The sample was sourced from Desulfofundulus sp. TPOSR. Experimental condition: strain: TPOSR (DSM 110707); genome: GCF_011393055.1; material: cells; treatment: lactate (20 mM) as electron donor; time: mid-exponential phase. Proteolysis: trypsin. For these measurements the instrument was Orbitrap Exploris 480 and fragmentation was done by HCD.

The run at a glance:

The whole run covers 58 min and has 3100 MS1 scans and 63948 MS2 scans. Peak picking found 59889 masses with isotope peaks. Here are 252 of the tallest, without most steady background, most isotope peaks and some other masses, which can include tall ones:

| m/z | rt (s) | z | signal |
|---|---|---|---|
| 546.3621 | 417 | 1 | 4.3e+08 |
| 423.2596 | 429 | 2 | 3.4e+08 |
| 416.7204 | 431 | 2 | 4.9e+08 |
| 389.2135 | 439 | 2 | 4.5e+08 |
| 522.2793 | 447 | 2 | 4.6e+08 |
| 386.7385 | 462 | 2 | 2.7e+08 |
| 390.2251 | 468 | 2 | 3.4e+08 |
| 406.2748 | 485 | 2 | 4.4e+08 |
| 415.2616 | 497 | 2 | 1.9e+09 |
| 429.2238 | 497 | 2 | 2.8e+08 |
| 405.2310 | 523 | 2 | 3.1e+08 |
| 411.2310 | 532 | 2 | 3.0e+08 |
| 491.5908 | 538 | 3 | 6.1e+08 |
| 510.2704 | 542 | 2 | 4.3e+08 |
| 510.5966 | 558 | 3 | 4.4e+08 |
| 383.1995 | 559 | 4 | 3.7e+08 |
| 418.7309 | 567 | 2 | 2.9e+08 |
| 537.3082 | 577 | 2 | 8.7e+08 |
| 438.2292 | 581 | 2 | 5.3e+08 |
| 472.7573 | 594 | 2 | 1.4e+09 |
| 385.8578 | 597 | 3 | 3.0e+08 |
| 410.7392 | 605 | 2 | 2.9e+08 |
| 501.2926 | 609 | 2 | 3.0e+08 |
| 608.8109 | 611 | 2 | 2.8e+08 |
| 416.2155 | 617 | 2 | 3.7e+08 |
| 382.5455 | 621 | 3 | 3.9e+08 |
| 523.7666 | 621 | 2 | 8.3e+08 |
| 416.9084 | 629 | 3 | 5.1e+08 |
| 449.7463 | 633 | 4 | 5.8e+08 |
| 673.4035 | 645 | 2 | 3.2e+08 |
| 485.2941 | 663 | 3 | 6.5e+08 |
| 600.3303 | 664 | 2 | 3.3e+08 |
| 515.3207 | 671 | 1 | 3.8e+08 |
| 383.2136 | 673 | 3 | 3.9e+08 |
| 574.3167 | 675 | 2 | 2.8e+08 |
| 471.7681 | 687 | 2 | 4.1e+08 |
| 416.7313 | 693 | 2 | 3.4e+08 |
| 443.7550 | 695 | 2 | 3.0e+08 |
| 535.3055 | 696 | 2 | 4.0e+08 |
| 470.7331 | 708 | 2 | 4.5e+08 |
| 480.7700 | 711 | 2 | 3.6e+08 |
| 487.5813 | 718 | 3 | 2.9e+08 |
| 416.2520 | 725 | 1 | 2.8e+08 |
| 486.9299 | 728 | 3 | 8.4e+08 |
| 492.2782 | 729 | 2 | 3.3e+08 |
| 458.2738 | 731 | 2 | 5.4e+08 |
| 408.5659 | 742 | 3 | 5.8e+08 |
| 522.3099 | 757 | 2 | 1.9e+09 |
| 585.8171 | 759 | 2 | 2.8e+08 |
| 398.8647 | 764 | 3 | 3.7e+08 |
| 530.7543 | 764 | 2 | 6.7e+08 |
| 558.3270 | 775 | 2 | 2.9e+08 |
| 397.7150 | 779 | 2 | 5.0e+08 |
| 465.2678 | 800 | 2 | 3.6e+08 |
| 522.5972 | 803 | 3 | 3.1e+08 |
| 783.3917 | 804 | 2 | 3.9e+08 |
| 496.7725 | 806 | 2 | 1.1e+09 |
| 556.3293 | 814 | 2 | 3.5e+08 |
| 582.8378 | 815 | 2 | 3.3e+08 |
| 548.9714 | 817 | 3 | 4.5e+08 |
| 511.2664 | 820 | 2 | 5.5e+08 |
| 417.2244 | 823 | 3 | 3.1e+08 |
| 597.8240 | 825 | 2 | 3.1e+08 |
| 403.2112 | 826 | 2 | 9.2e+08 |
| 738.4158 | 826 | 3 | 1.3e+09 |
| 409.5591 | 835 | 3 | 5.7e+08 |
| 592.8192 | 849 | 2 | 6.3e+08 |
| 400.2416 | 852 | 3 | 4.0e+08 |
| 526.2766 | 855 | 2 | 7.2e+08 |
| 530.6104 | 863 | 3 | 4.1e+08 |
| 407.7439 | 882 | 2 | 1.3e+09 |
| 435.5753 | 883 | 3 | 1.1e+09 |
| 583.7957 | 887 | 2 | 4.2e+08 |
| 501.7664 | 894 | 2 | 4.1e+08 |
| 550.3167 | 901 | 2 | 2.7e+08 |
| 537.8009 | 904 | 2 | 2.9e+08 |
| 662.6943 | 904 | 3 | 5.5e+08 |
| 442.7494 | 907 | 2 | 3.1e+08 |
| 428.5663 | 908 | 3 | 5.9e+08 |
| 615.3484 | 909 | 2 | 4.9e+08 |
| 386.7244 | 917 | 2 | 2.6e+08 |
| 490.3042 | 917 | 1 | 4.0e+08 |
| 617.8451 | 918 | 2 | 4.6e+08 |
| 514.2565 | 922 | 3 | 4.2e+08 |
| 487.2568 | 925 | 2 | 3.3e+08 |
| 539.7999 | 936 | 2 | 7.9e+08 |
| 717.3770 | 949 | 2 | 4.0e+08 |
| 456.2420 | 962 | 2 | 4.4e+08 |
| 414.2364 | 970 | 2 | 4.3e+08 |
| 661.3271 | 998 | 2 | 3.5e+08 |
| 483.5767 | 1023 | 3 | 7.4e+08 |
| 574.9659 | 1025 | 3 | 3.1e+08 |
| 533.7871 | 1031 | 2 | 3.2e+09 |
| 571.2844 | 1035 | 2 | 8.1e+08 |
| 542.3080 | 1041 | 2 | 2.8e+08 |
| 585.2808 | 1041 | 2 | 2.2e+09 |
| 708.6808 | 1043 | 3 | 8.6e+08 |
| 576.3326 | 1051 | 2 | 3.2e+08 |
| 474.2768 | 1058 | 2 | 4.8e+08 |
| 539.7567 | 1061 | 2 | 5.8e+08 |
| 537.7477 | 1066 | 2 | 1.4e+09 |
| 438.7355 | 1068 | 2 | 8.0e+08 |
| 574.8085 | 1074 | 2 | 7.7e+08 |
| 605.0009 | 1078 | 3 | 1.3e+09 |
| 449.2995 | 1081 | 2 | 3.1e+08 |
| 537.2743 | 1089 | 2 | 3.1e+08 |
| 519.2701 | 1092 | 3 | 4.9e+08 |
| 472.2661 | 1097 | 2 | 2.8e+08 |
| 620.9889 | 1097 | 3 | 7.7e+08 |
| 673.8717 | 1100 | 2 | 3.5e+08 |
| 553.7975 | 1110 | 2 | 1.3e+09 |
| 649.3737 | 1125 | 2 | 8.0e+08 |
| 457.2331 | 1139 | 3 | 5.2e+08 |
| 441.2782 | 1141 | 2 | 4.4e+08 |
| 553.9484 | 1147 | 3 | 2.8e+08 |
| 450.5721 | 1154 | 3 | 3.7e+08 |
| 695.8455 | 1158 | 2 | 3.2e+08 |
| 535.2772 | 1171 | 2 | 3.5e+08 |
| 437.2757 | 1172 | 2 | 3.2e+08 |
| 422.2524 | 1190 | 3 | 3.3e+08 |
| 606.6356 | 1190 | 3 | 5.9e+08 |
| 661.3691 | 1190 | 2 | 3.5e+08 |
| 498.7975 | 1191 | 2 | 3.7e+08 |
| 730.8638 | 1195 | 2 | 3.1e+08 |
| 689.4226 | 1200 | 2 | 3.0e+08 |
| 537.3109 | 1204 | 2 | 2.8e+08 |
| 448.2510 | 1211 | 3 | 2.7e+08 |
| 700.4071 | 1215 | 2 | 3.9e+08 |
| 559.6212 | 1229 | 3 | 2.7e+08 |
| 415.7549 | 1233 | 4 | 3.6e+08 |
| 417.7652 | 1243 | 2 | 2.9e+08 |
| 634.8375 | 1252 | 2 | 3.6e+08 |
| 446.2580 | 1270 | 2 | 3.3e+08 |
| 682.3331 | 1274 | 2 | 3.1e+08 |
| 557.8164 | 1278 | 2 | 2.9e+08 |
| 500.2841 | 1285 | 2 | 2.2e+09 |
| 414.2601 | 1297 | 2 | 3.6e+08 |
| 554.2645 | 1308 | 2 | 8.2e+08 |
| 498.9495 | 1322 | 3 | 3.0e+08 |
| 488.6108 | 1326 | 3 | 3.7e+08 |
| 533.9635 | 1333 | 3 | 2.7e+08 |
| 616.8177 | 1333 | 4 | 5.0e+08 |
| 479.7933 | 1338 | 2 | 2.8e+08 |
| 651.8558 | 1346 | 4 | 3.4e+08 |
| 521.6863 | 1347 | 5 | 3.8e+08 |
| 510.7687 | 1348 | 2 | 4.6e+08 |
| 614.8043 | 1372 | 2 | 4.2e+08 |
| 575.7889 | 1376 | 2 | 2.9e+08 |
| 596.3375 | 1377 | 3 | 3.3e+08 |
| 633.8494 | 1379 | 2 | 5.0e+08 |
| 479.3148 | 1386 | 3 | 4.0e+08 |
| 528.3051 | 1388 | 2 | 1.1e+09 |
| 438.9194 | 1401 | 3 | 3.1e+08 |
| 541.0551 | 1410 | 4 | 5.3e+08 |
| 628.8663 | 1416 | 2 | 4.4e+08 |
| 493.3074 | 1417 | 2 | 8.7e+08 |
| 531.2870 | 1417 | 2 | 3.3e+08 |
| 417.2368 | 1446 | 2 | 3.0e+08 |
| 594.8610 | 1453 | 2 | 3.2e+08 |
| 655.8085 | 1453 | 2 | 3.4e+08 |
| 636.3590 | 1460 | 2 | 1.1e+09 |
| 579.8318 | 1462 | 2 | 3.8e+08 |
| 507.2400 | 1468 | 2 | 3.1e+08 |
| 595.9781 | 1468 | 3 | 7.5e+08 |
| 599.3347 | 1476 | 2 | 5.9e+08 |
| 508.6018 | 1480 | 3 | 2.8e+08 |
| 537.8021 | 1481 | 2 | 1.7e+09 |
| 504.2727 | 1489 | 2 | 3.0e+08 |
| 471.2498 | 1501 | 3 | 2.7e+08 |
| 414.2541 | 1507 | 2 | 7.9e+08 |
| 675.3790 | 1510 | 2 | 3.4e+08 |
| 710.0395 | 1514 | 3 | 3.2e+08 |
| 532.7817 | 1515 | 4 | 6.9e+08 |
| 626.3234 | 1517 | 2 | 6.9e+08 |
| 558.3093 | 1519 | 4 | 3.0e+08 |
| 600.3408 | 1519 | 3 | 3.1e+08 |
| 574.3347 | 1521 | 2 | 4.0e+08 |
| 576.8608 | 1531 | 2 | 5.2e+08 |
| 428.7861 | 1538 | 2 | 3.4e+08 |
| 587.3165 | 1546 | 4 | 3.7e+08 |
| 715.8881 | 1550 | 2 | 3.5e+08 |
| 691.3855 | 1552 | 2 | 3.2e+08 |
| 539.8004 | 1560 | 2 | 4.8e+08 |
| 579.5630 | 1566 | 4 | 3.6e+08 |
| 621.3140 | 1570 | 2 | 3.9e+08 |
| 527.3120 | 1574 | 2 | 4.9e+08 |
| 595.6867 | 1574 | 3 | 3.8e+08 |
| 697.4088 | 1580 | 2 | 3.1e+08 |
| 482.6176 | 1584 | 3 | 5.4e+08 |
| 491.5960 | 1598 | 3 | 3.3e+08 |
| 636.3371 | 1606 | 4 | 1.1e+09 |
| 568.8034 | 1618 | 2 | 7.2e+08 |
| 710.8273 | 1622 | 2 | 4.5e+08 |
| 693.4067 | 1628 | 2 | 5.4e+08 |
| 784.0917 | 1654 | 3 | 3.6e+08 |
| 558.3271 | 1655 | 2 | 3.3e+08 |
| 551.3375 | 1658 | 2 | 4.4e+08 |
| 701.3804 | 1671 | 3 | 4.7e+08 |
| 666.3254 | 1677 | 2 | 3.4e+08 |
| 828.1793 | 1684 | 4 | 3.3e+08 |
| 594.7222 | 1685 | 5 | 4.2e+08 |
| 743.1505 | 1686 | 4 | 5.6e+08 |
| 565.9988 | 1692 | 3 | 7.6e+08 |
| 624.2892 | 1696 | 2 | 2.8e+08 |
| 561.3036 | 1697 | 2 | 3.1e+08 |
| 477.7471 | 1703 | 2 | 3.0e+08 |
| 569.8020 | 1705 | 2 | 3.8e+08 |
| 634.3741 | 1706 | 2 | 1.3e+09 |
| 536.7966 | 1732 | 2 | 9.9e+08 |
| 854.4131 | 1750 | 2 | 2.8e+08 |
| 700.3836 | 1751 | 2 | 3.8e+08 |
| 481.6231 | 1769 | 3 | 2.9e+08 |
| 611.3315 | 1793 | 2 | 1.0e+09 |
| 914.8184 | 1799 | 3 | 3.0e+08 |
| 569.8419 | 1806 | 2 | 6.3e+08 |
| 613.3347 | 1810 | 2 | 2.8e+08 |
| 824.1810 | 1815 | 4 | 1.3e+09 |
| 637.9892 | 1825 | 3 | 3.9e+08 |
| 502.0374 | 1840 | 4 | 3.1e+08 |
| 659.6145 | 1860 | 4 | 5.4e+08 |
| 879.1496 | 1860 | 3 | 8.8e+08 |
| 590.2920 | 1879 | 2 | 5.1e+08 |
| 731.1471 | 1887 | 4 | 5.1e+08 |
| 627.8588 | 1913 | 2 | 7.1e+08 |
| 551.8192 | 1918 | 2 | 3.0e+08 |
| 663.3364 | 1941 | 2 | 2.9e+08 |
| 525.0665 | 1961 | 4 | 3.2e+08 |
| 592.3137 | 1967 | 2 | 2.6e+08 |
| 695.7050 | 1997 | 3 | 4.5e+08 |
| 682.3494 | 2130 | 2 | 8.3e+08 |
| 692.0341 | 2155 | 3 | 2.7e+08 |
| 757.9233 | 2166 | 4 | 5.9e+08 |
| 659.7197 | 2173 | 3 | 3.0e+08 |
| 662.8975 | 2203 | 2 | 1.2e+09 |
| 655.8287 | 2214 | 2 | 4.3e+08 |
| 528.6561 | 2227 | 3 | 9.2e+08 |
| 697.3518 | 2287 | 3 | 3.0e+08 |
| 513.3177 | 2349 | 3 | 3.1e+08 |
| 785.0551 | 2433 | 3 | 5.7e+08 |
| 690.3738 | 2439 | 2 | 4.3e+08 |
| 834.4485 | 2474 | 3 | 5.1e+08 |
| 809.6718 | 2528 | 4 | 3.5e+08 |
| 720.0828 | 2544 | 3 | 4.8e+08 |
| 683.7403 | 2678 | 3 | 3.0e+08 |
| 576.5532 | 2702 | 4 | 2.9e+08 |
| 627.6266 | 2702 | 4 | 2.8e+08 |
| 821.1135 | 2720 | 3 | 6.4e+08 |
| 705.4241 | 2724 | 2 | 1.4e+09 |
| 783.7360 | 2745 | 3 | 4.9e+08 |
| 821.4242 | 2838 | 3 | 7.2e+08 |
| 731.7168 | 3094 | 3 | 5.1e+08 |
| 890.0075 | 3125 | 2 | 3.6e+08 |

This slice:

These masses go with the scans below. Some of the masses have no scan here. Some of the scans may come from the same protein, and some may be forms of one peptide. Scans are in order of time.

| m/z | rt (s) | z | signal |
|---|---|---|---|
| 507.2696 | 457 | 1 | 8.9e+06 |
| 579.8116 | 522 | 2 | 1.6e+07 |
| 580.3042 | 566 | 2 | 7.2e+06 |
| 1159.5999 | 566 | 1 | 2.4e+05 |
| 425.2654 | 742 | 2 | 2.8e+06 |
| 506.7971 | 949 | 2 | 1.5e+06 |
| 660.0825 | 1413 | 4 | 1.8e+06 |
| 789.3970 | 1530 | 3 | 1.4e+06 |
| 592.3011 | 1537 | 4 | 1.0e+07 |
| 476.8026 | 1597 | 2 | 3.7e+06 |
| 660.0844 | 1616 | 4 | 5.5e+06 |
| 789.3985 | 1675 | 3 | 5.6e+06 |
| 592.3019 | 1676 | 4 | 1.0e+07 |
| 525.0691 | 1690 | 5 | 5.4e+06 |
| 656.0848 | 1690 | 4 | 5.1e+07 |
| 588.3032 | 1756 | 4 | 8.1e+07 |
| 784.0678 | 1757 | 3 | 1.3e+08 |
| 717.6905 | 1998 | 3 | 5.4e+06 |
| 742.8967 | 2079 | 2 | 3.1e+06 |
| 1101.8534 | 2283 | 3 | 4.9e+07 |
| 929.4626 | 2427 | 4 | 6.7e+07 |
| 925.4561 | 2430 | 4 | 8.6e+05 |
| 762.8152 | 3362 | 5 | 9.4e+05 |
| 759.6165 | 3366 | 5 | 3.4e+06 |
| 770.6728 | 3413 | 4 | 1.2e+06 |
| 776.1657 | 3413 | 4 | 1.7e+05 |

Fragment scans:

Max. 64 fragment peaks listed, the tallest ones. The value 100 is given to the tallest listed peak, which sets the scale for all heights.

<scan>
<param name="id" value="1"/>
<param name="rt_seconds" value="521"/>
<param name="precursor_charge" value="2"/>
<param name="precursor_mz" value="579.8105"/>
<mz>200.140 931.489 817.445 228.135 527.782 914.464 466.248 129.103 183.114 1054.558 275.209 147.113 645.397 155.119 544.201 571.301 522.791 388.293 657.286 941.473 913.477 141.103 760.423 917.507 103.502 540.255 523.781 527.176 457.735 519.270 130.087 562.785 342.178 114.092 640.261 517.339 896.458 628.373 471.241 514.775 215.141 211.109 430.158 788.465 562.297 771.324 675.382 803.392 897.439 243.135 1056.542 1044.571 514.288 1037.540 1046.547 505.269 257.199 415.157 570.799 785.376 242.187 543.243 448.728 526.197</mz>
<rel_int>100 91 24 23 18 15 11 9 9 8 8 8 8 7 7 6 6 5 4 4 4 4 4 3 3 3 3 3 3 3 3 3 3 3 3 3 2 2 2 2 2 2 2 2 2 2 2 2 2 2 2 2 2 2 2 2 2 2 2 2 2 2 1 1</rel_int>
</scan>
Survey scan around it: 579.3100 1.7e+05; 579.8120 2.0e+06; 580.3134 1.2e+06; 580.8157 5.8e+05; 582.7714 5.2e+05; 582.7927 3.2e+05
Suggested sequence: NINGDQEIKK - high, 99%
Fragment ions:
m/z 129.103: y1-H2O
m/z 130.087: y1-NH3
m/z 147.113: y1
m/z 200.140: a2
m/z 211.109: b2-NH3
m/z 215.141: internal EI-CO
m/z 228.135: b2
m/z 242.187: internal IK
m/z 243.135: internal EI
m/z 257.199: y2-H2O
m/z 275.209: y2
m/z 342.178: b3
m/z 388.293: y3
m/z 415.157: internal NGDQ
m/z 430.158: internal GDQE
m/z 457.735: y8-NH3++
m/z 466.248: y8++
m/z 517.339: y4
m/z 522.791: y9++
m/z 571.301: parent-NH3++
m/z 628.373: y5-NH3
m/z 645.397: y5
m/z 760.423: y6
m/z 771.324: b7
m/z 817.445: y7
m/z 913.477: y8-H2O
m/z 914.464: y8-NH3
m/z 931.489: y8
m/z 1044.571: y9

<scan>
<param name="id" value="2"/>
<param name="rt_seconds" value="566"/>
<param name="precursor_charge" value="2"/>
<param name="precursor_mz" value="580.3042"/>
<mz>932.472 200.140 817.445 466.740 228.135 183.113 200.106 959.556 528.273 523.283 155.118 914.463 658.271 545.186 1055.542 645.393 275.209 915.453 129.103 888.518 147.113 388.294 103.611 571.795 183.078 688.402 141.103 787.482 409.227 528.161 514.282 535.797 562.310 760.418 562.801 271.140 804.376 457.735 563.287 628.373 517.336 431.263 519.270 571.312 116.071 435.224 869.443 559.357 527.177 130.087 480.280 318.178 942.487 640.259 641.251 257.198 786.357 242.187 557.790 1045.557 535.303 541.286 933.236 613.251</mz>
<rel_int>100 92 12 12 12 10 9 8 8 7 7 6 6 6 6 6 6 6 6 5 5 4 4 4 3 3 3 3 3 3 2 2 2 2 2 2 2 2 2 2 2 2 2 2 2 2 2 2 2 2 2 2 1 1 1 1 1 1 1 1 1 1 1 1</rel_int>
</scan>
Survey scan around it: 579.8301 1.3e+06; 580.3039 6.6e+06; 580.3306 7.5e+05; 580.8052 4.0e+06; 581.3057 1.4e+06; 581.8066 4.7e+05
Against scan 1, the neutral mass is about 0.99 Da heavier. The peaks in common include that scan's b2, y1, y2, y3, y4, y5, y6 and y7. Moved by the same mass, divided by the ion's charge: that scan's y8 to 932.472, y8++ to 466.740, y9 to 1045.557, y9++ to 523.283.
Suggested sequence: NIN[+0.9840]GDQEIKK - high, 99%
Fragment ions:
m/z 129.103: y1-H2O
m/z 130.087: y1-NH3
m/z 147.113: y1
m/z 200.140: a2
m/z 228.135: b2
m/z 242.187: internal IK
m/z 257.198: y2-H2O
m/z 275.209: y2
m/z 388.294: y3
m/z 409.227: y7++
m/z 457.735: y8-H2O++
m/z 466.740: y8++
m/z 514.282: y9-H2O++
m/z 517.336: y4
m/z 523.283: y9++
m/z 571.795: parent-NH3++
m/z 628.373: y5-NH3
m/z 645.393: y5
m/z 760.418: y6
m/z 817.445: y7
m/z 914.463: y8-H2O
m/z 915.453: y8-NH3
m/z 932.472: y8
m/z 1045.557: y9

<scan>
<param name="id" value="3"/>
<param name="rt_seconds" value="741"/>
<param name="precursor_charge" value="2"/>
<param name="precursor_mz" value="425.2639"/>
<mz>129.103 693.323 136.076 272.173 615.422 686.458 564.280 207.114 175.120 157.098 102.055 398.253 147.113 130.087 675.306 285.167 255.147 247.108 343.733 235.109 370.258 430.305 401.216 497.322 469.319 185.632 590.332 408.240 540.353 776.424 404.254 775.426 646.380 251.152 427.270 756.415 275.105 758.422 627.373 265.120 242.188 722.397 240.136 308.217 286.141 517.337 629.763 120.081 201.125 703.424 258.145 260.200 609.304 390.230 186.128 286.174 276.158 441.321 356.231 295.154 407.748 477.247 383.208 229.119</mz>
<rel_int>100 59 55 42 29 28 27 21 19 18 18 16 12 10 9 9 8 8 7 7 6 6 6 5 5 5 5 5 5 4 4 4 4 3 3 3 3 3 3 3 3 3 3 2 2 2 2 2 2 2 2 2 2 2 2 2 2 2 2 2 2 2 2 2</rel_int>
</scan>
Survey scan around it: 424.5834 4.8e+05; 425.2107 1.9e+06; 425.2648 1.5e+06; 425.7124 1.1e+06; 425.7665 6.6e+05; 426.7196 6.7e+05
Suggested sequence: YAGKGLLK - high, 99%
Fragment ions:
m/z 129.103: y1-H2O
m/z 130.087: y1-NH3
m/z 136.076: imm Y
m/z 147.113: y1
m/z 207.114: a2
m/z 235.109: b2
m/z 242.188: y2-H2O
m/z 260.200: y2
m/z 308.217: y6++
m/z 343.733: y7++
m/z 356.231: internal GKGL
m/z 430.305: y4
m/z 477.247: b5
m/z 590.332: b6
m/z 615.422: y6
m/z 686.458: y7
m/z 703.424: b7

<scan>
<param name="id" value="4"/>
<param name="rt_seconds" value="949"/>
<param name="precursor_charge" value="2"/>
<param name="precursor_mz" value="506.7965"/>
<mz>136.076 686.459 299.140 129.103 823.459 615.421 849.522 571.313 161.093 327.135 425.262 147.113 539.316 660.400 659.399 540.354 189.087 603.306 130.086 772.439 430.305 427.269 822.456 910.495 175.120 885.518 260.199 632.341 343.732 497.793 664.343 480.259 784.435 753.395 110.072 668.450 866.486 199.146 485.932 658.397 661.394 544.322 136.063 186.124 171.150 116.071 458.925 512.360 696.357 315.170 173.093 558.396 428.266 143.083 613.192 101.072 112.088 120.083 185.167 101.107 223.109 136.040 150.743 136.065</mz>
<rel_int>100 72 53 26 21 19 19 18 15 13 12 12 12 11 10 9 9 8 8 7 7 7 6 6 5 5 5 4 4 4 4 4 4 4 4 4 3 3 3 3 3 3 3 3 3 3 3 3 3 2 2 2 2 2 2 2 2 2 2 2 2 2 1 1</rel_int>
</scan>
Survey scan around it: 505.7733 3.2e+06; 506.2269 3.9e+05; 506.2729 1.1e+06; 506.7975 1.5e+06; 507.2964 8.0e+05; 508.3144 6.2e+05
Against scan 3, this peptide measures about 163.07 Da heavier. Recurring here: scan 3's y1, y2, y4, y6, y7 and y7++. Moved by the same mass: that scan's b6 to 753.395 (b7 here), b7 to 866.486 (b8 here).
Suggested sequence: YYAGKGLLK - high, 99%
Fragment ions:
m/z 101.107: imm K
m/z 129.103: y1-H2O
m/z 130.086: y1-NH3
m/z 136.076: imm Y
m/z 147.113: y1
m/z 186.124: internal GK
m/z 260.199: y2
m/z 299.140: a2
m/z 327.135: b2
m/z 343.732: y7++
m/z 425.262: y8++
m/z 430.305: y4
m/z 497.793: parent-H2O++
m/z 558.396: y5
m/z 615.421: y6
m/z 686.459: y7
m/z 753.395: b7
m/z 849.522: y8
m/z 866.486: b8

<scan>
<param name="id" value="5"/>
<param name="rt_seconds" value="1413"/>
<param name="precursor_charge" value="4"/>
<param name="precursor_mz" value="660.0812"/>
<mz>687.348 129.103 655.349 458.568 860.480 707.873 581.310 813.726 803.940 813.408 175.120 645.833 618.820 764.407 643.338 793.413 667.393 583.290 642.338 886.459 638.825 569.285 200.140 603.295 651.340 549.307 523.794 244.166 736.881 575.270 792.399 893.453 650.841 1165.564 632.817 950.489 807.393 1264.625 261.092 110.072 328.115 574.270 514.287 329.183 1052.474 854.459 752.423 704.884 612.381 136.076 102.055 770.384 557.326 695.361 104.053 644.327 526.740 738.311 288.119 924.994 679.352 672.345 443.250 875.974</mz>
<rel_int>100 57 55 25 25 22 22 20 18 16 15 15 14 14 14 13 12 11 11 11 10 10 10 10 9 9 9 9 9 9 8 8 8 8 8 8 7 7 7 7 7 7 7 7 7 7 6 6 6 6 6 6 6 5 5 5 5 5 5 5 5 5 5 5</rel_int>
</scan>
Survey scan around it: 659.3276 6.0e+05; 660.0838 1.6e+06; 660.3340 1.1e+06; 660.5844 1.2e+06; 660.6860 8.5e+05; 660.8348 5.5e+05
Suggested sequence: AKEYMDKGELVPDDVVVGM[+15.9949]VRDR - high, 99%
Fragment ions:
m/z 102.055: imm E
m/z 104.053: imm M
m/z 136.076: imm Y
m/z 175.120: y1
m/z 200.140: b2
m/z 328.115: internal PDD
m/z 329.183: b3
m/z 458.568: y12+++
m/z 523.794: y9++
m/z 526.740: b9++
m/z 549.307: y10-CH4SO++
m/z 574.270: b10-H2O++
m/z 581.310: y10++
m/z 583.290: b10++
m/z 632.817: b11++
m/z 638.825: y11++
m/z 655.349: y12-CH4SO++
m/z 672.345: y18+++
m/z 687.348: y12++
m/z 704.884: y13-CH4SO++
m/z 736.881: y13++
m/z 738.311: b6
m/z 770.384: y20+++
m/z 793.413: y14++
m/z 813.408: y21+++
m/z 854.459: y16-CH4SO++
m/z 886.459: y16++
m/z 1052.474: b9
m/z 1165.564: b10
m/z 1264.625: b11

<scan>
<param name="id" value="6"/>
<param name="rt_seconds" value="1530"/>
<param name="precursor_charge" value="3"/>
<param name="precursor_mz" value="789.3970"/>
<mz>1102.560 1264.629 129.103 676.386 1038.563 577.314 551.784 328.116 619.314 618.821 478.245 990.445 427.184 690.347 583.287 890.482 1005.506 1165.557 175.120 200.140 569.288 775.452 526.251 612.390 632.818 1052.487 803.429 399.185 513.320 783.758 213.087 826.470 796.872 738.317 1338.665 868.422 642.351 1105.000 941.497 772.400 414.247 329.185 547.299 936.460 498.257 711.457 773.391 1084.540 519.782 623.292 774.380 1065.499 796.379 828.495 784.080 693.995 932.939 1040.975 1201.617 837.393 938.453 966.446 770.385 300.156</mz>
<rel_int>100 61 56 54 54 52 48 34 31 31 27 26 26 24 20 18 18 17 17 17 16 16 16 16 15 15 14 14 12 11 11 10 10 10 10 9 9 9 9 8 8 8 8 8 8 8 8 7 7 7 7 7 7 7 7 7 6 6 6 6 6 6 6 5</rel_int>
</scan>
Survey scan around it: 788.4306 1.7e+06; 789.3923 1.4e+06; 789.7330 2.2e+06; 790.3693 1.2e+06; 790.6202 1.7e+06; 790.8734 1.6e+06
Compared with scan 5, this peptide measures about 271.13 Da lighter. Recurring here: scan 5's b3, b6, b9, b10, b10++, b11, b11++ and y1. Shifted by that mass, divided by the ion's charge: scan 5's y12++ to 551.784 (y10++ here).
Suggested sequence: AKEYMDKGELVPDDVVVGM[+15.9949]VR - high, 99%
Fragment ions:
m/z 175.120: y1
m/z 200.140: b2
m/z 213.087: internal PD
m/z 300.156: internal GEL
m/z 328.116: internal PDD
m/z 329.185: b3
m/z 414.247: y4-CH4SO
m/z 427.184: internal VPDD
m/z 478.245: y4
m/z 513.320: y5-CH4SO
m/z 519.782: y10-CH4SO++
m/z 526.251: internal PDDVV
m/z 551.784: y10++
m/z 577.314: y5
m/z 583.287: b10++
m/z 623.292: b5
m/z 632.818: b11++
m/z 676.386: y6
m/z 711.457: y7-CH4SO
m/z 738.317: b6
m/z 775.452: y7
m/z 796.379: b14++
m/z 837.393: b15-NH3++
m/z 890.482: y8
m/z 936.460: b17-NH3++
m/z 1005.506: y9
m/z 1038.563: y10-CH4SO
m/z 1052.487: b9
m/z 1084.540: y10-H2O
m/z 1102.560: y10
m/z 1165.557: b10
m/z 1201.617: y11
m/z 1264.629: b11

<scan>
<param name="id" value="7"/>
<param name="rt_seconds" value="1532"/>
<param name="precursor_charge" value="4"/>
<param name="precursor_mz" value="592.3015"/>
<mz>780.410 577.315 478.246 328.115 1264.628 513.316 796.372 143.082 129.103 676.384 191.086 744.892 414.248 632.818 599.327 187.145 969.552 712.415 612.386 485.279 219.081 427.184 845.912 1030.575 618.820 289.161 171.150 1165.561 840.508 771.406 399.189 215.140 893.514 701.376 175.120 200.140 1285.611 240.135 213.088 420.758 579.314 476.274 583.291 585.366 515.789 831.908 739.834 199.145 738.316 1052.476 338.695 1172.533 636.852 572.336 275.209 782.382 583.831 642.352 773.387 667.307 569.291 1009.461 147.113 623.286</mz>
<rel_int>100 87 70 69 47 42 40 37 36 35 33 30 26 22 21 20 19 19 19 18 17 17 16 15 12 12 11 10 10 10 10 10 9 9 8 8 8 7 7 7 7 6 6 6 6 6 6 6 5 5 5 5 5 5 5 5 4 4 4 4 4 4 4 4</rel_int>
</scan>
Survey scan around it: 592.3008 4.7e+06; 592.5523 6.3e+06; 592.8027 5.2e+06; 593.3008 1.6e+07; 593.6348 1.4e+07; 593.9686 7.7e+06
Same neutral mass as scan 6, in a different charge state and at about the same time. The peaks in common include that scan's b10, b11, b11++, b14++, y1, y4, y5 and y6.
Suggested sequence: AKEYMDKGELVPDDVVVGM[+15.9949]VR - high, 99%
Fragment ions:
m/z 175.120: y1
m/z 200.140: b2
m/z 289.161: y5++
m/z 328.115: internal PDD
m/z 338.695: y6++
m/z 414.248: y4-CH4SO
m/z 427.184: internal VPDD
m/z 478.246: y4
m/z 513.316: y5-CH4SO
m/z 577.315: y5
m/z 612.386: y6-CH4SO
m/z 623.286: b5
m/z 632.818: b11++
m/z 676.384: y6
m/z 738.316: b6
m/z 796.372: b14++
m/z 845.912: b15++
m/z 1052.476: b9
m/z 1165.561: b10
m/z 1264.628: b11

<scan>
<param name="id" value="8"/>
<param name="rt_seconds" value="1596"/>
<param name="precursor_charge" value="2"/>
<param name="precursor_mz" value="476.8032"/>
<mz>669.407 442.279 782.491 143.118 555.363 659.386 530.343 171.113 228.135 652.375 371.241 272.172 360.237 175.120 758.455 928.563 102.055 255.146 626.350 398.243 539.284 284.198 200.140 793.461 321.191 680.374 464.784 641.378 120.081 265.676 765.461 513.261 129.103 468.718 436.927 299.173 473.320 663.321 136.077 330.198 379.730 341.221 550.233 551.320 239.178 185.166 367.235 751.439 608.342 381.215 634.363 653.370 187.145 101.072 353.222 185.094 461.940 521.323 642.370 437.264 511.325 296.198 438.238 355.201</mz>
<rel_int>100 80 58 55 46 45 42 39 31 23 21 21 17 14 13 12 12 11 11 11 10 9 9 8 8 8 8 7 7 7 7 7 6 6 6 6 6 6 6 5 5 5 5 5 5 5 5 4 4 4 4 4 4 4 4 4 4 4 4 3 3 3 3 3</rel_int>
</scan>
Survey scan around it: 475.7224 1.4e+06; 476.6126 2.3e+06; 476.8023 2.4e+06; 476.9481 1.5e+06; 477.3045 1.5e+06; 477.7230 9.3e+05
Suggested sequence: AVINIAVPR - high, 99%
Fragment ions:
m/z 143.118: a2
m/z 171.113: b2
m/z 175.120: y1
m/z 200.140: internal IN-CO
m/z 228.135: internal IN
m/z 255.146: y2-NH3
m/z 272.172: y2
m/z 284.198: b3
m/z 299.173: internal NIA
m/z 341.221: internal INI
m/z 371.241: y3
m/z 381.215: b4-NH3
m/z 398.243: b4
m/z 442.279: y4
m/z 511.325: b5
m/z 555.363: y5
m/z 652.375: y6-NH3
m/z 669.407: y6
m/z 765.461: y7-NH3
m/z 782.491: y7

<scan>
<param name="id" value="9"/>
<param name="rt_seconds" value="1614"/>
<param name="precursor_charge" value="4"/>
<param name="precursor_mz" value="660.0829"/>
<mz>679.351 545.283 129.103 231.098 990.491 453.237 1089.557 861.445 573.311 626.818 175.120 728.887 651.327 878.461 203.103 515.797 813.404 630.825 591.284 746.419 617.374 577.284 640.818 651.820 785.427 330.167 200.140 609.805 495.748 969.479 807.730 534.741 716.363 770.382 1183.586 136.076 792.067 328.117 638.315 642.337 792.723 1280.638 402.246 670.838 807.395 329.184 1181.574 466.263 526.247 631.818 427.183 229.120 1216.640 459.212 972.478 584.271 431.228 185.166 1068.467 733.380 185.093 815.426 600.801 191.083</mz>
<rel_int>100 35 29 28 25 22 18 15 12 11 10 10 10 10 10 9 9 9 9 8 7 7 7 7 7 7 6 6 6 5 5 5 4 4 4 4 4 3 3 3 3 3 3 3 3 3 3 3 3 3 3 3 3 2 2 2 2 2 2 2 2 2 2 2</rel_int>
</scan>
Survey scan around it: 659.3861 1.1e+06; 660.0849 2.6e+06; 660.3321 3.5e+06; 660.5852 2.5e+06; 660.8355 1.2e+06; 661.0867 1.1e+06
Same precursor as scan 5, but 3 min later. A modification may sit on another residue here, which would move the fragments between the two sites. Shared peaks include scan 5's b2, b3, y1, y20+++ and y21+++.
Suggested sequence: AKEYM[+15.9949]DKGELVPDDVVVGMVRDR - high, 99%
Fragment ions:
m/z 136.076: imm Y
m/z 175.120: y1
m/z 200.140: b2
m/z 328.117: internal PDD
m/z 329.184: b3
m/z 330.167: y5-NH3++
m/z 427.183: internal VPDD
m/z 453.237: y12+++
m/z 466.263: y8++
m/z 515.797: y9++
m/z 534.741: b9++
m/z 573.311: y10++
m/z 591.284: b10++
m/z 630.825: y11++
m/z 631.818: b11-H2O++
m/z 640.818: b11++
m/z 670.838: y12-NH3++
m/z 679.351: y12++
m/z 716.363: y6-NH3
m/z 728.887: y13++
m/z 733.380: y6
m/z 770.382: y20+++
m/z 785.427: y14++
m/z 813.404: y21+++
m/z 815.426: y7-NH3
m/z 878.461: y16++
m/z 972.478: b18-H2O++
m/z 1068.467: b9
m/z 1280.638: b11

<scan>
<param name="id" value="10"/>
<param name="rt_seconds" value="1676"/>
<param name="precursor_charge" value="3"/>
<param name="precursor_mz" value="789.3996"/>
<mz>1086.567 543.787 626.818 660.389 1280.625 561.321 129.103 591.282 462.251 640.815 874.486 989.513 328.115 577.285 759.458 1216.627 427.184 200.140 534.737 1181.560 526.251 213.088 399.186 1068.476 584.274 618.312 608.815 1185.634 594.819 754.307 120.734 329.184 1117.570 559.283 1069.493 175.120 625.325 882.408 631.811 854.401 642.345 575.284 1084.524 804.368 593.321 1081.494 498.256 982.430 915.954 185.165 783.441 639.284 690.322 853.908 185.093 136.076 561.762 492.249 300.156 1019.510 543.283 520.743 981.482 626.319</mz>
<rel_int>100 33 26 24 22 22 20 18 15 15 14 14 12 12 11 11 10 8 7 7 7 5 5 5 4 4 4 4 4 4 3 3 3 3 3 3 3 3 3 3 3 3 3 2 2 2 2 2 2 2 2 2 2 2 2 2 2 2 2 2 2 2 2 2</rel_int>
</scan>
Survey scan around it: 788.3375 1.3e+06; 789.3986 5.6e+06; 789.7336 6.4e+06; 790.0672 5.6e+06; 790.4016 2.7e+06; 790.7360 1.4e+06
The same precursor as scan 6, but 2 min later. A modification may sit on another residue here, which would move the fragments between the two sites. The peaks in common include that scan's b2, b3 and y1.
Suggested sequence: AKEYM[+15.9949]DKGELVPDDVVVGMVR - high, 99%
Fragment ions:
m/z 136.076: imm Y
m/z 175.120: y1
m/z 185.093: internal PD-CO
m/z 200.140: b2
m/z 213.088: internal PD
m/z 300.156: internal GEL
m/z 328.115: internal PDD
m/z 329.184: b3
m/z 427.184: internal VPDD
m/z 462.251: y4
m/z 492.249: b4
m/z 526.251: internal PDDVV
m/z 534.737: b9++
m/z 543.787: y10++
m/z 561.321: y5
m/z 575.284: b5-CH4SO
m/z 591.282: b10++
m/z 593.321: y11++
m/z 625.325: internal PDDVVV
m/z 631.811: b11-H2O++
m/z 639.284: b5
m/z 640.815: b11++
m/z 660.389: y6
m/z 754.307: b6
m/z 759.458: y7
m/z 804.368: b14++
m/z 853.908: b15++
m/z 874.486: y8
m/z 882.408: b7
m/z 981.482: b18++
m/z 989.513: y9
m/z 1019.510: y18++
m/z 1068.476: b9
m/z 1086.567: y10
m/z 1181.560: b10
m/z 1185.634: y11
m/z 1216.627: b11-CH4SO
m/z 1280.625: b11

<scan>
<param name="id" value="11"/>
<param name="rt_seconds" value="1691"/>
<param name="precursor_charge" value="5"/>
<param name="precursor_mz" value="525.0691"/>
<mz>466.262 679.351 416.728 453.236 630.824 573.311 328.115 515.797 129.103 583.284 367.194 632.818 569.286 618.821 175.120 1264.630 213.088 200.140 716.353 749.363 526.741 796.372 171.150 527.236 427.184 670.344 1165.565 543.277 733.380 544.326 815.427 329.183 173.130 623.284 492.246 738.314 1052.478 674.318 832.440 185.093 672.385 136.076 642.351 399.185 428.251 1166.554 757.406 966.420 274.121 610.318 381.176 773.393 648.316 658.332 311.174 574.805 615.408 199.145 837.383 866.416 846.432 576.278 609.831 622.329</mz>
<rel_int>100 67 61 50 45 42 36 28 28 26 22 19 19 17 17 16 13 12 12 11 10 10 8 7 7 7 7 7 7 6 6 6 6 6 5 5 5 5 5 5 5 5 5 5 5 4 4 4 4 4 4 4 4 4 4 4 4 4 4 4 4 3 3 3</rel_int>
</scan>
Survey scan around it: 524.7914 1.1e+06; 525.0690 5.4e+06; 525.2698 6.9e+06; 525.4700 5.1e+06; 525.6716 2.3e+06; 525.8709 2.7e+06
Compared with scan 5, this peptide measures about 15.99 Da lighter. Recurring here: that scan's b6, b9, b9++, b10, b10++, b11, b11++ and y1. Moved by the same mass, divided by the ion's charge: that scan's y9++ to 515.797, y10++ to 573.311, y11++ to 630.824, y12++ to 679.351, y12+++ to 453.236.
Suggested sequence: AKEYMDKGELVPDDVVVGMVRDR - high, 99%
Fragment ions:
m/z 136.076: imm Y
m/z 171.150: internal VV-CO
m/z 175.120: y1
m/z 185.093: internal PD-CO
m/z 199.145: internal VV
m/z 200.140: b2
m/z 213.088: internal PD
m/z 311.174: y8+++
m/z 328.115: internal PDD
m/z 329.183: b3
m/z 367.194: y6++
m/z 416.728: y7++
m/z 427.184: internal VPDD
m/z 428.251: internal KGEL
m/z 453.236: y12+++
m/z 466.262: y8++
m/z 492.246: b4
m/z 515.797: y9++
m/z 526.741: b9++
m/z 573.311: y10++
m/z 583.284: b10++
m/z 623.284: b5
m/z 630.824: y11++
m/z 632.818: b11++
m/z 670.344: y12-H2O++
m/z 679.351: y12++
m/z 716.353: y6-NH3
m/z 733.380: y6
m/z 738.314: b6
m/z 796.372: b14++
m/z 815.427: y7-NH3
m/z 866.416: b7
m/z 1052.478: b9
m/z 1165.565: b10
m/z 1264.630: b11

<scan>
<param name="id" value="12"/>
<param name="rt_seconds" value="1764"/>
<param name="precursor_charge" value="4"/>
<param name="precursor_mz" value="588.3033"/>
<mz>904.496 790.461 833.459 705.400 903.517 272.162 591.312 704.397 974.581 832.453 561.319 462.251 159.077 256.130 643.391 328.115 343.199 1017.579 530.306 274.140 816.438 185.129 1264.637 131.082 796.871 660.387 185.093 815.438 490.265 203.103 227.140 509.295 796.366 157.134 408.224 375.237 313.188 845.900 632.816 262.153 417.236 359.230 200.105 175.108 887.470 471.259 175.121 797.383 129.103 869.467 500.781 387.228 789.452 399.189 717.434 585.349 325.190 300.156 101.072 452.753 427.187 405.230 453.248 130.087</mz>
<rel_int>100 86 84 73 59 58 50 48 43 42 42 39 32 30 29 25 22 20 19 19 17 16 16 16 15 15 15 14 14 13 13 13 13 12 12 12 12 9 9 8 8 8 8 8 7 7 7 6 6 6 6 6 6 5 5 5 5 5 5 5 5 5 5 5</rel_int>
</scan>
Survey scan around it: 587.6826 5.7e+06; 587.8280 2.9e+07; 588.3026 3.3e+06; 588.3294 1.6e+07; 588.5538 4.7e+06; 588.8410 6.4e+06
Compared with scan 6, this peptide measures about 15.99 Da lighter. Recurring here: scan 6's b11, b11++, b14++ and y1. Moved by the same mass: that scan's y4 to 462.251, y5 to 561.319, y6 to 660.387.
Suggested sequence: AKEYMDKGELVPDDVVVGMVR - fairly high, 90%
Fragment ions:
m/z 175.121: y1
m/z 405.230: y3
m/z 462.251: y4
m/z 561.319: y5
m/z 632.816: b11++
m/z 660.387: y6
m/z 796.366: b14++
m/z 796.871: b14++ 13C
m/z 845.900: b15++
m/z 1264.637: b11
Further peaks fit a co-eluting peptide: TTAIFINQLR [z=2] - b2 203.103, b3 274.140, b4 387.228, y4 530.306, y5 643.391, y6 790.461, y8 974.581

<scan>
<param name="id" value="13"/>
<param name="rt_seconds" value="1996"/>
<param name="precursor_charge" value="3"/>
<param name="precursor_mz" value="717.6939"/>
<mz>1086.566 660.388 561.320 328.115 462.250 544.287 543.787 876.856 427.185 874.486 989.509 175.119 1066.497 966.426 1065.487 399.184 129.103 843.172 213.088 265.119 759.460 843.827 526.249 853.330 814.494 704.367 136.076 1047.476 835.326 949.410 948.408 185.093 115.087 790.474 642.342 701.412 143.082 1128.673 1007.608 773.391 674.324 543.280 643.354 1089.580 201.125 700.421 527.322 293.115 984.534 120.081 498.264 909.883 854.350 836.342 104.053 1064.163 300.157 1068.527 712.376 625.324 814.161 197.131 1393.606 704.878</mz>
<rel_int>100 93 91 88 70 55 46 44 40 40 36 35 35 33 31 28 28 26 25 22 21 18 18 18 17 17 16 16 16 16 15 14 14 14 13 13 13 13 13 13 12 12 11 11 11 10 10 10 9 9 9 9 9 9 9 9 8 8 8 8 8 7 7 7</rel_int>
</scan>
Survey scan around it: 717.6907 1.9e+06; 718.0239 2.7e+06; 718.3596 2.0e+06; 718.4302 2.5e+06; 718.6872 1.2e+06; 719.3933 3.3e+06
Compared with scan 12, the neutral mass is about 199.12 Da lighter. Shared peaks include that scan's y1, y4, y5 and y6.
Suggested sequence: EYMDKGELVPDDVVVGMVR - high, 99%
Fragment ions:
m/z 104.053: imm M
m/z 136.076: imm Y
m/z 175.119: y1
m/z 185.093: internal PD-CO
m/z 197.131: internal VP
m/z 213.088: internal PD
m/z 265.119: a2
m/z 293.115: b2
m/z 300.157: internal GEL
m/z 328.115: internal PDD
m/z 427.185: internal VPDD
m/z 462.250: y4
m/z 526.249: internal PDDVV
m/z 543.787: y10++
m/z 544.287: y5-NH3
m/z 561.320: y5
m/z 625.324: internal PDDVVV
m/z 643.354: y6-NH3
m/z 660.388: y6
m/z 759.460: y7
m/z 835.326: b7-H2O
m/z 853.330: b7
m/z 874.486: y8
m/z 948.408: b8-H2O
m/z 949.410: b8-NH3
m/z 966.426: b8
m/z 989.509: y9
m/z 1047.476: b9-H2O
m/z 1065.487: b9
m/z 1066.497: b9 13C
m/z 1086.566: y10

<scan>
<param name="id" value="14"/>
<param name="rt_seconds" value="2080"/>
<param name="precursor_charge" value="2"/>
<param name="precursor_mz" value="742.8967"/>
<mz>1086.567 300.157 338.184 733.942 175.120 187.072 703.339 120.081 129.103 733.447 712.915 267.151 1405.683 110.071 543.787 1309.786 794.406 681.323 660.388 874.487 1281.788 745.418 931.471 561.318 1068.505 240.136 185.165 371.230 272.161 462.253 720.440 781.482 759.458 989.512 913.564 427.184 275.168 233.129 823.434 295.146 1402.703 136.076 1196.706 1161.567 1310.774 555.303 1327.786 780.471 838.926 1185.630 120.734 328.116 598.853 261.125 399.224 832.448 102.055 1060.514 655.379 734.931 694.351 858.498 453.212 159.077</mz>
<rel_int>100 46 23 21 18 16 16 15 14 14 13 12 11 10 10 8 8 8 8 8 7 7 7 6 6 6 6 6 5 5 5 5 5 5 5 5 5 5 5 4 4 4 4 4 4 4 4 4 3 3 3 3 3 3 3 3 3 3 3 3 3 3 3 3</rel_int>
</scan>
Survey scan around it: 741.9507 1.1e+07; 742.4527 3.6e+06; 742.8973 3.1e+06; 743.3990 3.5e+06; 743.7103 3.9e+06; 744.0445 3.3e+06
Compared with scan 13, this peptide measures about 666.28 Da lighter. Shared peaks include that scan's y4, y5, y6, y7, y8, y9, y10 and y10++.
Suggested sequence: GELVPDDVVVGMVR - high, 99%
Fragment ions:
m/z 102.055: imm E
m/z 159.077: a2
m/z 175.120: y1
m/z 187.072: b2
m/z 272.161: a3
m/z 300.157: b3
m/z 328.116: internal PDD
m/z 371.230: a4
m/z 399.224: b4
m/z 427.184: internal VPDD
m/z 462.253: y4
m/z 543.787: y10++
m/z 561.318: y5
m/z 660.388: y6
m/z 759.458: y7
m/z 874.487: y8
m/z 989.512: y9
m/z 1086.567: y10
m/z 1185.630: y11
Further peaks fit a co-eluting peptide: FFEKTGIPFTEHLIDDYR [z=3] - b2 295.146, y2 338.184, y3 453.212, y5 681.323, y6 794.406, b7 823.434, y7 931.471, y8 1060.514, y11 1405.683

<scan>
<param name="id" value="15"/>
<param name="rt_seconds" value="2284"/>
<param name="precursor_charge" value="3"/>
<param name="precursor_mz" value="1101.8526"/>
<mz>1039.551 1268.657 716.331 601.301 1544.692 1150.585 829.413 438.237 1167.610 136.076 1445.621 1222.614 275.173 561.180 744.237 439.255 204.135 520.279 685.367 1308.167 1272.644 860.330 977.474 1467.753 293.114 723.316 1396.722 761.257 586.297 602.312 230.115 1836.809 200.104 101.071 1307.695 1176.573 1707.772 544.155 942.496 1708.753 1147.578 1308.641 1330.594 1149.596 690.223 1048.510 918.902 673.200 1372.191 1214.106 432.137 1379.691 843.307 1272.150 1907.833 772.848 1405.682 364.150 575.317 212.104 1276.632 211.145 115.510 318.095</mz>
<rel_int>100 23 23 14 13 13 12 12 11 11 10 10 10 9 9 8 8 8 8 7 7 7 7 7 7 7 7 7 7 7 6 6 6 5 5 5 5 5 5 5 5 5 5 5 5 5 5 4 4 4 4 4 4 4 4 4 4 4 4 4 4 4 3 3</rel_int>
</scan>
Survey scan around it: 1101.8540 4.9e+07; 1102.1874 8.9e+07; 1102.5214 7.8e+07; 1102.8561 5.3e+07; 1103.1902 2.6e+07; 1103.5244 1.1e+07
Suggested sequence: unidentified

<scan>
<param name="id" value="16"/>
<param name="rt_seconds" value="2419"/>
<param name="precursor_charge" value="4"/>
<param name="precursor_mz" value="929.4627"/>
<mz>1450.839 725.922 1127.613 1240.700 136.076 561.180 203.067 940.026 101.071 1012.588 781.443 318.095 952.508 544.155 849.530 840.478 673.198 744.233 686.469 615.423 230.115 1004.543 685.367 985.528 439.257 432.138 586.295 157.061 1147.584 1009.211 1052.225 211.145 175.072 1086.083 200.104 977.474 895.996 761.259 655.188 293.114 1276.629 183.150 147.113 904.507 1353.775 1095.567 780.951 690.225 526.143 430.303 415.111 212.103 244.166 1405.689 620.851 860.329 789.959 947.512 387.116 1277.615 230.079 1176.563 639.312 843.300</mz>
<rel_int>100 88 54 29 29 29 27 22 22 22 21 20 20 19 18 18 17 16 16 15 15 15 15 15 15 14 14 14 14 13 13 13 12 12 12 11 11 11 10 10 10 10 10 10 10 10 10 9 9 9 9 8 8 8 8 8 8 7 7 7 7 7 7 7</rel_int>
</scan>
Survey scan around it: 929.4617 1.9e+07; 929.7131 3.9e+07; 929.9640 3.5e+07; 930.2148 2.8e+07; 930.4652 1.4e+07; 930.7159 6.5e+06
Suggested sequence: unassigned

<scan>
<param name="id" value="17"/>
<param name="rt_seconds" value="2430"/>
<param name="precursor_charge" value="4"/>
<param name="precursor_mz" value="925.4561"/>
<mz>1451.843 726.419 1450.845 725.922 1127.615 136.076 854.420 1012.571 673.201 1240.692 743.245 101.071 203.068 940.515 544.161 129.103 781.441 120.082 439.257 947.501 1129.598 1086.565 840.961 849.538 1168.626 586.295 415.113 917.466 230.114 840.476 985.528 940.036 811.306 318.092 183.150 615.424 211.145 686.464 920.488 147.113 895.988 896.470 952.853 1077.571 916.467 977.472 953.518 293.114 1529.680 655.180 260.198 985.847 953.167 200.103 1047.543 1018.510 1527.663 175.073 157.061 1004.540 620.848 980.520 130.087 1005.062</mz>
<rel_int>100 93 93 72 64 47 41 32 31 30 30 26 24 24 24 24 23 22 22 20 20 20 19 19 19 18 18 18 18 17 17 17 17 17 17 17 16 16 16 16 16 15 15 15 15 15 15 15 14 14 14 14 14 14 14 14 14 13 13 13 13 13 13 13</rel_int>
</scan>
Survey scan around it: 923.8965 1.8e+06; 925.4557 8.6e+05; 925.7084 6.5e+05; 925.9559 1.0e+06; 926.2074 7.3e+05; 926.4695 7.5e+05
Compared with scan 4, the neutral mass is about 2686.22 Da heavier. The peaks in common include that scan's y1, y2, y6 and y7.
Suggested sequence: SDDNEEAVANRLDVYEAQTQPLIDYYAGKGLLK - fairly high, 90%
Fragment ions:
m/z 101.071: imm Q
m/z 129.103: y1-H2O
m/z 130.087: y1-NH3
m/z 136.076: imm Y
m/z 147.113: y1
m/z 175.073: a2
m/z 183.150: internal PL-CO
m/z 200.103: internal AQ
m/z 203.068: b2
m/z 211.145: internal PL
m/z 230.114: internal QT
m/z 260.198: y2
m/z 293.114: internal YE
m/z 318.092: b3
m/z 415.113: b4-NH3
m/z 439.257: internal PLID
m/z 544.161: b5-NH3
m/z 615.424: y6
m/z 620.848: y11++
m/z 673.201: b6-NH3
m/z 686.464: y7
m/z 725.922: y13++
m/z 726.419: y13++ 13C
m/z 743.245: b7-H2O
m/z 781.441: y14-NH3++
m/z 840.476: y15++
m/z 895.988: y16-NH3++
m/z 940.036: y17++
m/z 1004.540: y18++
m/z 1012.571: y9
m/z 1077.571: y19-NH3++
m/z 1127.615: y10
m/z 1240.692: y11
m/z 1450.845: y13
m/z 1451.843: y13 13C

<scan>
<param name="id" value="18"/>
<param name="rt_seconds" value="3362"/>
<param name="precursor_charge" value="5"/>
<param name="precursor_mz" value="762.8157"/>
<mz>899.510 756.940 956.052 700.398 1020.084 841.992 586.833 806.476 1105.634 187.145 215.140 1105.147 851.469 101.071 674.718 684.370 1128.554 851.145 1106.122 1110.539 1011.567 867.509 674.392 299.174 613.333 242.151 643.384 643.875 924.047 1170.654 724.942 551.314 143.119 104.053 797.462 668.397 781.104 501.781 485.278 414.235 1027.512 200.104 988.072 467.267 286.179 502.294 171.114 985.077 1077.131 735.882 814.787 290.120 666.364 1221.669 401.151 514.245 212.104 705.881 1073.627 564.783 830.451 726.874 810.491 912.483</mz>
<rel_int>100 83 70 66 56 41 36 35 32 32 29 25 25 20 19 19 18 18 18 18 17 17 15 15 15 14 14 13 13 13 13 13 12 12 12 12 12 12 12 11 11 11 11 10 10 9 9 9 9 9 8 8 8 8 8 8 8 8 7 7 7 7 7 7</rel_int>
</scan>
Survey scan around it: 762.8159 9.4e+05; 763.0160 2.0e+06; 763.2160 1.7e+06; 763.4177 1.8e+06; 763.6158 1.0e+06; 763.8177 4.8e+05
Suggested sequence: TLAQAQALDDTLQTMGIQLDAVINIAVPRDKLM[+15.9949]AR - high, 99%
Fragment ions:
m/z 101.071: imm Q
m/z 104.053: imm M
m/z 143.119: internal GI-CO
m/z 171.114: internal GI
m/z 187.145: a2
m/z 200.104: internal AQ
m/z 215.140: b2
m/z 242.151: internal LQ
m/z 286.179: b3
m/z 290.120: internal TMG
m/z 299.174: internal GIQ
m/z 414.235: b4
m/z 467.267: y12+++
m/z 485.278: b5
m/z 501.781: y8++
m/z 551.314: y9++
m/z 586.833: y10++
m/z 613.333: b6
m/z 643.384: y11++
m/z 666.364: b7-H2O
m/z 668.397: y12-CH4SO++
m/z 684.370: b7
m/z 700.398: y12++
m/z 724.942: y13-CH4SO++
m/z 756.940: y13++
m/z 797.462: b8
m/z 806.476: y14++
m/z 841.992: y15++
m/z 867.509: y16-CH4SO++
m/z 899.510: y16++
m/z 912.483: b9
m/z 924.047: y17-CH4SO++
m/z 956.052: y17++
m/z 1011.567: y18-NH3++
m/z 1020.084: y18++
m/z 1027.512: b10
m/z 1105.147: y20++
m/z 1110.539: b11-H2O
m/z 1128.554: b11
m/z 1170.654: y21++

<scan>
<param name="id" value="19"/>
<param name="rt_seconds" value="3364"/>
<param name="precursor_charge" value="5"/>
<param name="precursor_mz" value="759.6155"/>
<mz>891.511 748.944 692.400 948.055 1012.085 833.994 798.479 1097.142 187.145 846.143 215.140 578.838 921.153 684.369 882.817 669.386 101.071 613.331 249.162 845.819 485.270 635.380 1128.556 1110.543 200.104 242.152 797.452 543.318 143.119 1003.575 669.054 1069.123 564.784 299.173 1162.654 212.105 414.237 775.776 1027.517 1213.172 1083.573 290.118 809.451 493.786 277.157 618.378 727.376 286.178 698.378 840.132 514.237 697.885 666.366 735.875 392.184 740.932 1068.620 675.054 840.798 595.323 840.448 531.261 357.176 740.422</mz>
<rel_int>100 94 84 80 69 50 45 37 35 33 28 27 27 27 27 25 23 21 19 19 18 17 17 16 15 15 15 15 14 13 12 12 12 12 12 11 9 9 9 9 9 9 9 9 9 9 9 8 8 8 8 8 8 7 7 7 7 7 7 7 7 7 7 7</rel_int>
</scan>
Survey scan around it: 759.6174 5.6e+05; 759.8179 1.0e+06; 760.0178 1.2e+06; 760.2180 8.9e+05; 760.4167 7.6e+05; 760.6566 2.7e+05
Against scan 18, this peptide measures about 16.00 Da lighter. Recurring here: scan 18's b3, b4, b5, b6, b7, b8, b10 and b11. Moved by the same mass, divided by the ion's charge: that scan's y8++ to 493.786, y9++ to 543.318, y10++ to 578.838, y11++ to 635.380, y12++ to 692.400.
Suggested sequence: TLAQAQALDDTLQTMGIQLDAVINIAVPRDKLMAR - high, 99%
Fragment ions:
m/z 101.071: imm Q
m/z 187.145: a2
m/z 200.104: internal AQ
m/z 215.140: b2
m/z 242.152: internal LQ
m/z 286.178: b3
m/z 290.118: internal TMG
m/z 299.173: internal GIQ
m/z 357.176: internal QLD
m/z 414.237: b4
m/z 485.270: b5
m/z 493.786: y8++
m/z 543.318: y9++
m/z 578.838: y10++
m/z 595.323: b6-H2O
m/z 613.331: b6
m/z 618.378: y5
m/z 635.380: y11++
m/z 666.366: b7-H2O
m/z 675.054: y18+++
m/z 684.369: b7
m/z 692.400: y12++
m/z 740.422: y13-NH3++
m/z 748.944: y13++
m/z 797.452: b8
m/z 798.479: y14++
m/z 833.994: y15++
m/z 891.511: y16++
m/z 948.055: y17++
m/z 1003.575: y18-NH3++
m/z 1012.085: y18++
m/z 1027.517: b10
m/z 1068.620: y19++
m/z 1069.123: y19++ 13C
m/z 1097.142: y20++
m/z 1110.543: b11-H2O
m/z 1128.556: b11
m/z 1162.654: y21++
m/z 1213.172: y22++

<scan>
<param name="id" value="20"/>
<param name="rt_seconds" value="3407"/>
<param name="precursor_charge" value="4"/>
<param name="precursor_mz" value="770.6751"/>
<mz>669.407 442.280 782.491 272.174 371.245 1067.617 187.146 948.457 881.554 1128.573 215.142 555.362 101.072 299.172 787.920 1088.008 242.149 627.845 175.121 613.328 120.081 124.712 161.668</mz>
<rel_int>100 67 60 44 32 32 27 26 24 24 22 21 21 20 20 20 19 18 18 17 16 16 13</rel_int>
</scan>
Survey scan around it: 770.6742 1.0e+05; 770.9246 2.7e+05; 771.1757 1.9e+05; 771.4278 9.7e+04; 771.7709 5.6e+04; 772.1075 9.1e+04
Against scan 19, the neutral mass is about 714.37 Da lighter. Shared peaks include scan 19's b2, b6 and b11.
Suggested sequence: TLAQAQALDDTLQTMGIQLDAVINIAVPR - fairly high, 90%
Fragment ions:
m/z 101.072: imm Q
m/z 175.121: y1
m/z 187.146: a2
m/z 215.142: b2
m/z 242.149: internal LQ
m/z 272.174: y2
m/z 299.172: internal GIQ
m/z 371.245: y3
m/z 442.280: y4
m/z 555.362: y5
m/z 613.328: b6
m/z 669.407: y6
m/z 782.491: y7
m/z 881.554: y8
m/z 1067.617: y10
m/z 1128.573: b11

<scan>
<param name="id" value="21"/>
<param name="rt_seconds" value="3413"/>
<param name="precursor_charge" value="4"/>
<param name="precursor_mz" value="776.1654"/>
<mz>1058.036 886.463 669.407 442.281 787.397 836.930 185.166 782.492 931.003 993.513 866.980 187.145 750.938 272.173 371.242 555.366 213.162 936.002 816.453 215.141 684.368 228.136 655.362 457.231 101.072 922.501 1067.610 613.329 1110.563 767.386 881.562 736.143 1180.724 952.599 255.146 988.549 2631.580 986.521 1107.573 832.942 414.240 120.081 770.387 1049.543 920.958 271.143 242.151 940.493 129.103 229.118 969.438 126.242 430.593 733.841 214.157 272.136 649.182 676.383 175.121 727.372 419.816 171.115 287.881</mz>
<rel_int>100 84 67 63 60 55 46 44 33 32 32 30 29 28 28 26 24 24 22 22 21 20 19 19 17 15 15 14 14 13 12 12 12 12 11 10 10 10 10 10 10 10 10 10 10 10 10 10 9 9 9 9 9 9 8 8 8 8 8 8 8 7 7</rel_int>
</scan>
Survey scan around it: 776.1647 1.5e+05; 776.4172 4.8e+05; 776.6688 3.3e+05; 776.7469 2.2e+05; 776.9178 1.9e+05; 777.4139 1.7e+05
Suggested sequence: unidentified

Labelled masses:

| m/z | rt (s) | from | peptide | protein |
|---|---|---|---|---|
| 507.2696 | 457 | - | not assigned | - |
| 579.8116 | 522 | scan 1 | NINGDQEIKK | adk |
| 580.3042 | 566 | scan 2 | NIN[+0.9840]GDQEIKK | adk |
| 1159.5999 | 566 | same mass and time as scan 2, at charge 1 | NIN[+0.9840]GDQEIKK | adk |
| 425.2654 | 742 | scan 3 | YAGKGLLK | adk |
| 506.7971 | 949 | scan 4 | YYAGKGLLK | adk |
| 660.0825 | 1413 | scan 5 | AKEYMDKGELVPDDVVVGM[+15.9949]VRDR | adk |
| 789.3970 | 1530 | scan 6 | AKEYMDKGELVPDDVVVGM[+15.9949]VR | adk |
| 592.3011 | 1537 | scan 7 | AKEYMDKGELVPDDVVVGM[+15.9949]VR | adk |
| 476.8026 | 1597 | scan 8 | AVINIAVPR | adk |
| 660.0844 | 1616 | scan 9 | AKEYM[+15.9949]DKGELVPDDVVVGMVRDR | adk |
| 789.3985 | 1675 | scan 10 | AKEYM[+15.9949]DKGELVPDDVVVGMVR | adk |
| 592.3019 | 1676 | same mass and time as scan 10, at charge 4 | AKEYM[+15.9949]DKGELVPDDVVVGMVR | adk |
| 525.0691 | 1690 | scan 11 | AKEYMDKGELVPDDVVVGMVRDR | adk |
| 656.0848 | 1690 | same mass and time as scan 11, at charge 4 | AKEYMDKGELVPDDVVVGMVRDR | adk |
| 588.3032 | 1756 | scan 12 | AKEYMDKGELVPDDVVVGMVR | adk |
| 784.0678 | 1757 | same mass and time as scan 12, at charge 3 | AKEYMDKGELVPDDVVVGMVR | adk |
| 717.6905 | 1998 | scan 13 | EYMDKGELVPDDVVVGMVR | adk |
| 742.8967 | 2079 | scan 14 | GELVPDDVVVGMVR | adk |
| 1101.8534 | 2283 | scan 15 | not assigned | - |
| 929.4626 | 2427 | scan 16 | not assigned | - |
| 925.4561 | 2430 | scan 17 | SDDNEEAVANRLDVYEAQTQPLIDYYAGKGLLK | adk |
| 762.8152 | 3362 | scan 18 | TLAQAQALDDTLQTMGIQLDAVINIAVPRDKLM[+15.9949]AR | adk |
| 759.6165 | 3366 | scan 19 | TLAQAQALDDTLQTMGIQLDAVINIAVPRDKLMAR | adk |
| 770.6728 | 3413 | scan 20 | TLAQAQALDDTLQTMGIQLDAVINIAVPR | adk |
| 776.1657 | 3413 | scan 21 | not assigned | - |

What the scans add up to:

- Scans 1, 2, 3, 4, 5, 6, 7, 8, 9, 10, 11, 12, 13, 14, 17, 18, 19 and 20: 11 peptides of Adenylate kinase (adk, A0A1M6DJV5, Desulfofundulus thermosubterraneus). These scans cover residues 49-71, 89-123 and 161-203 of its 213 residues.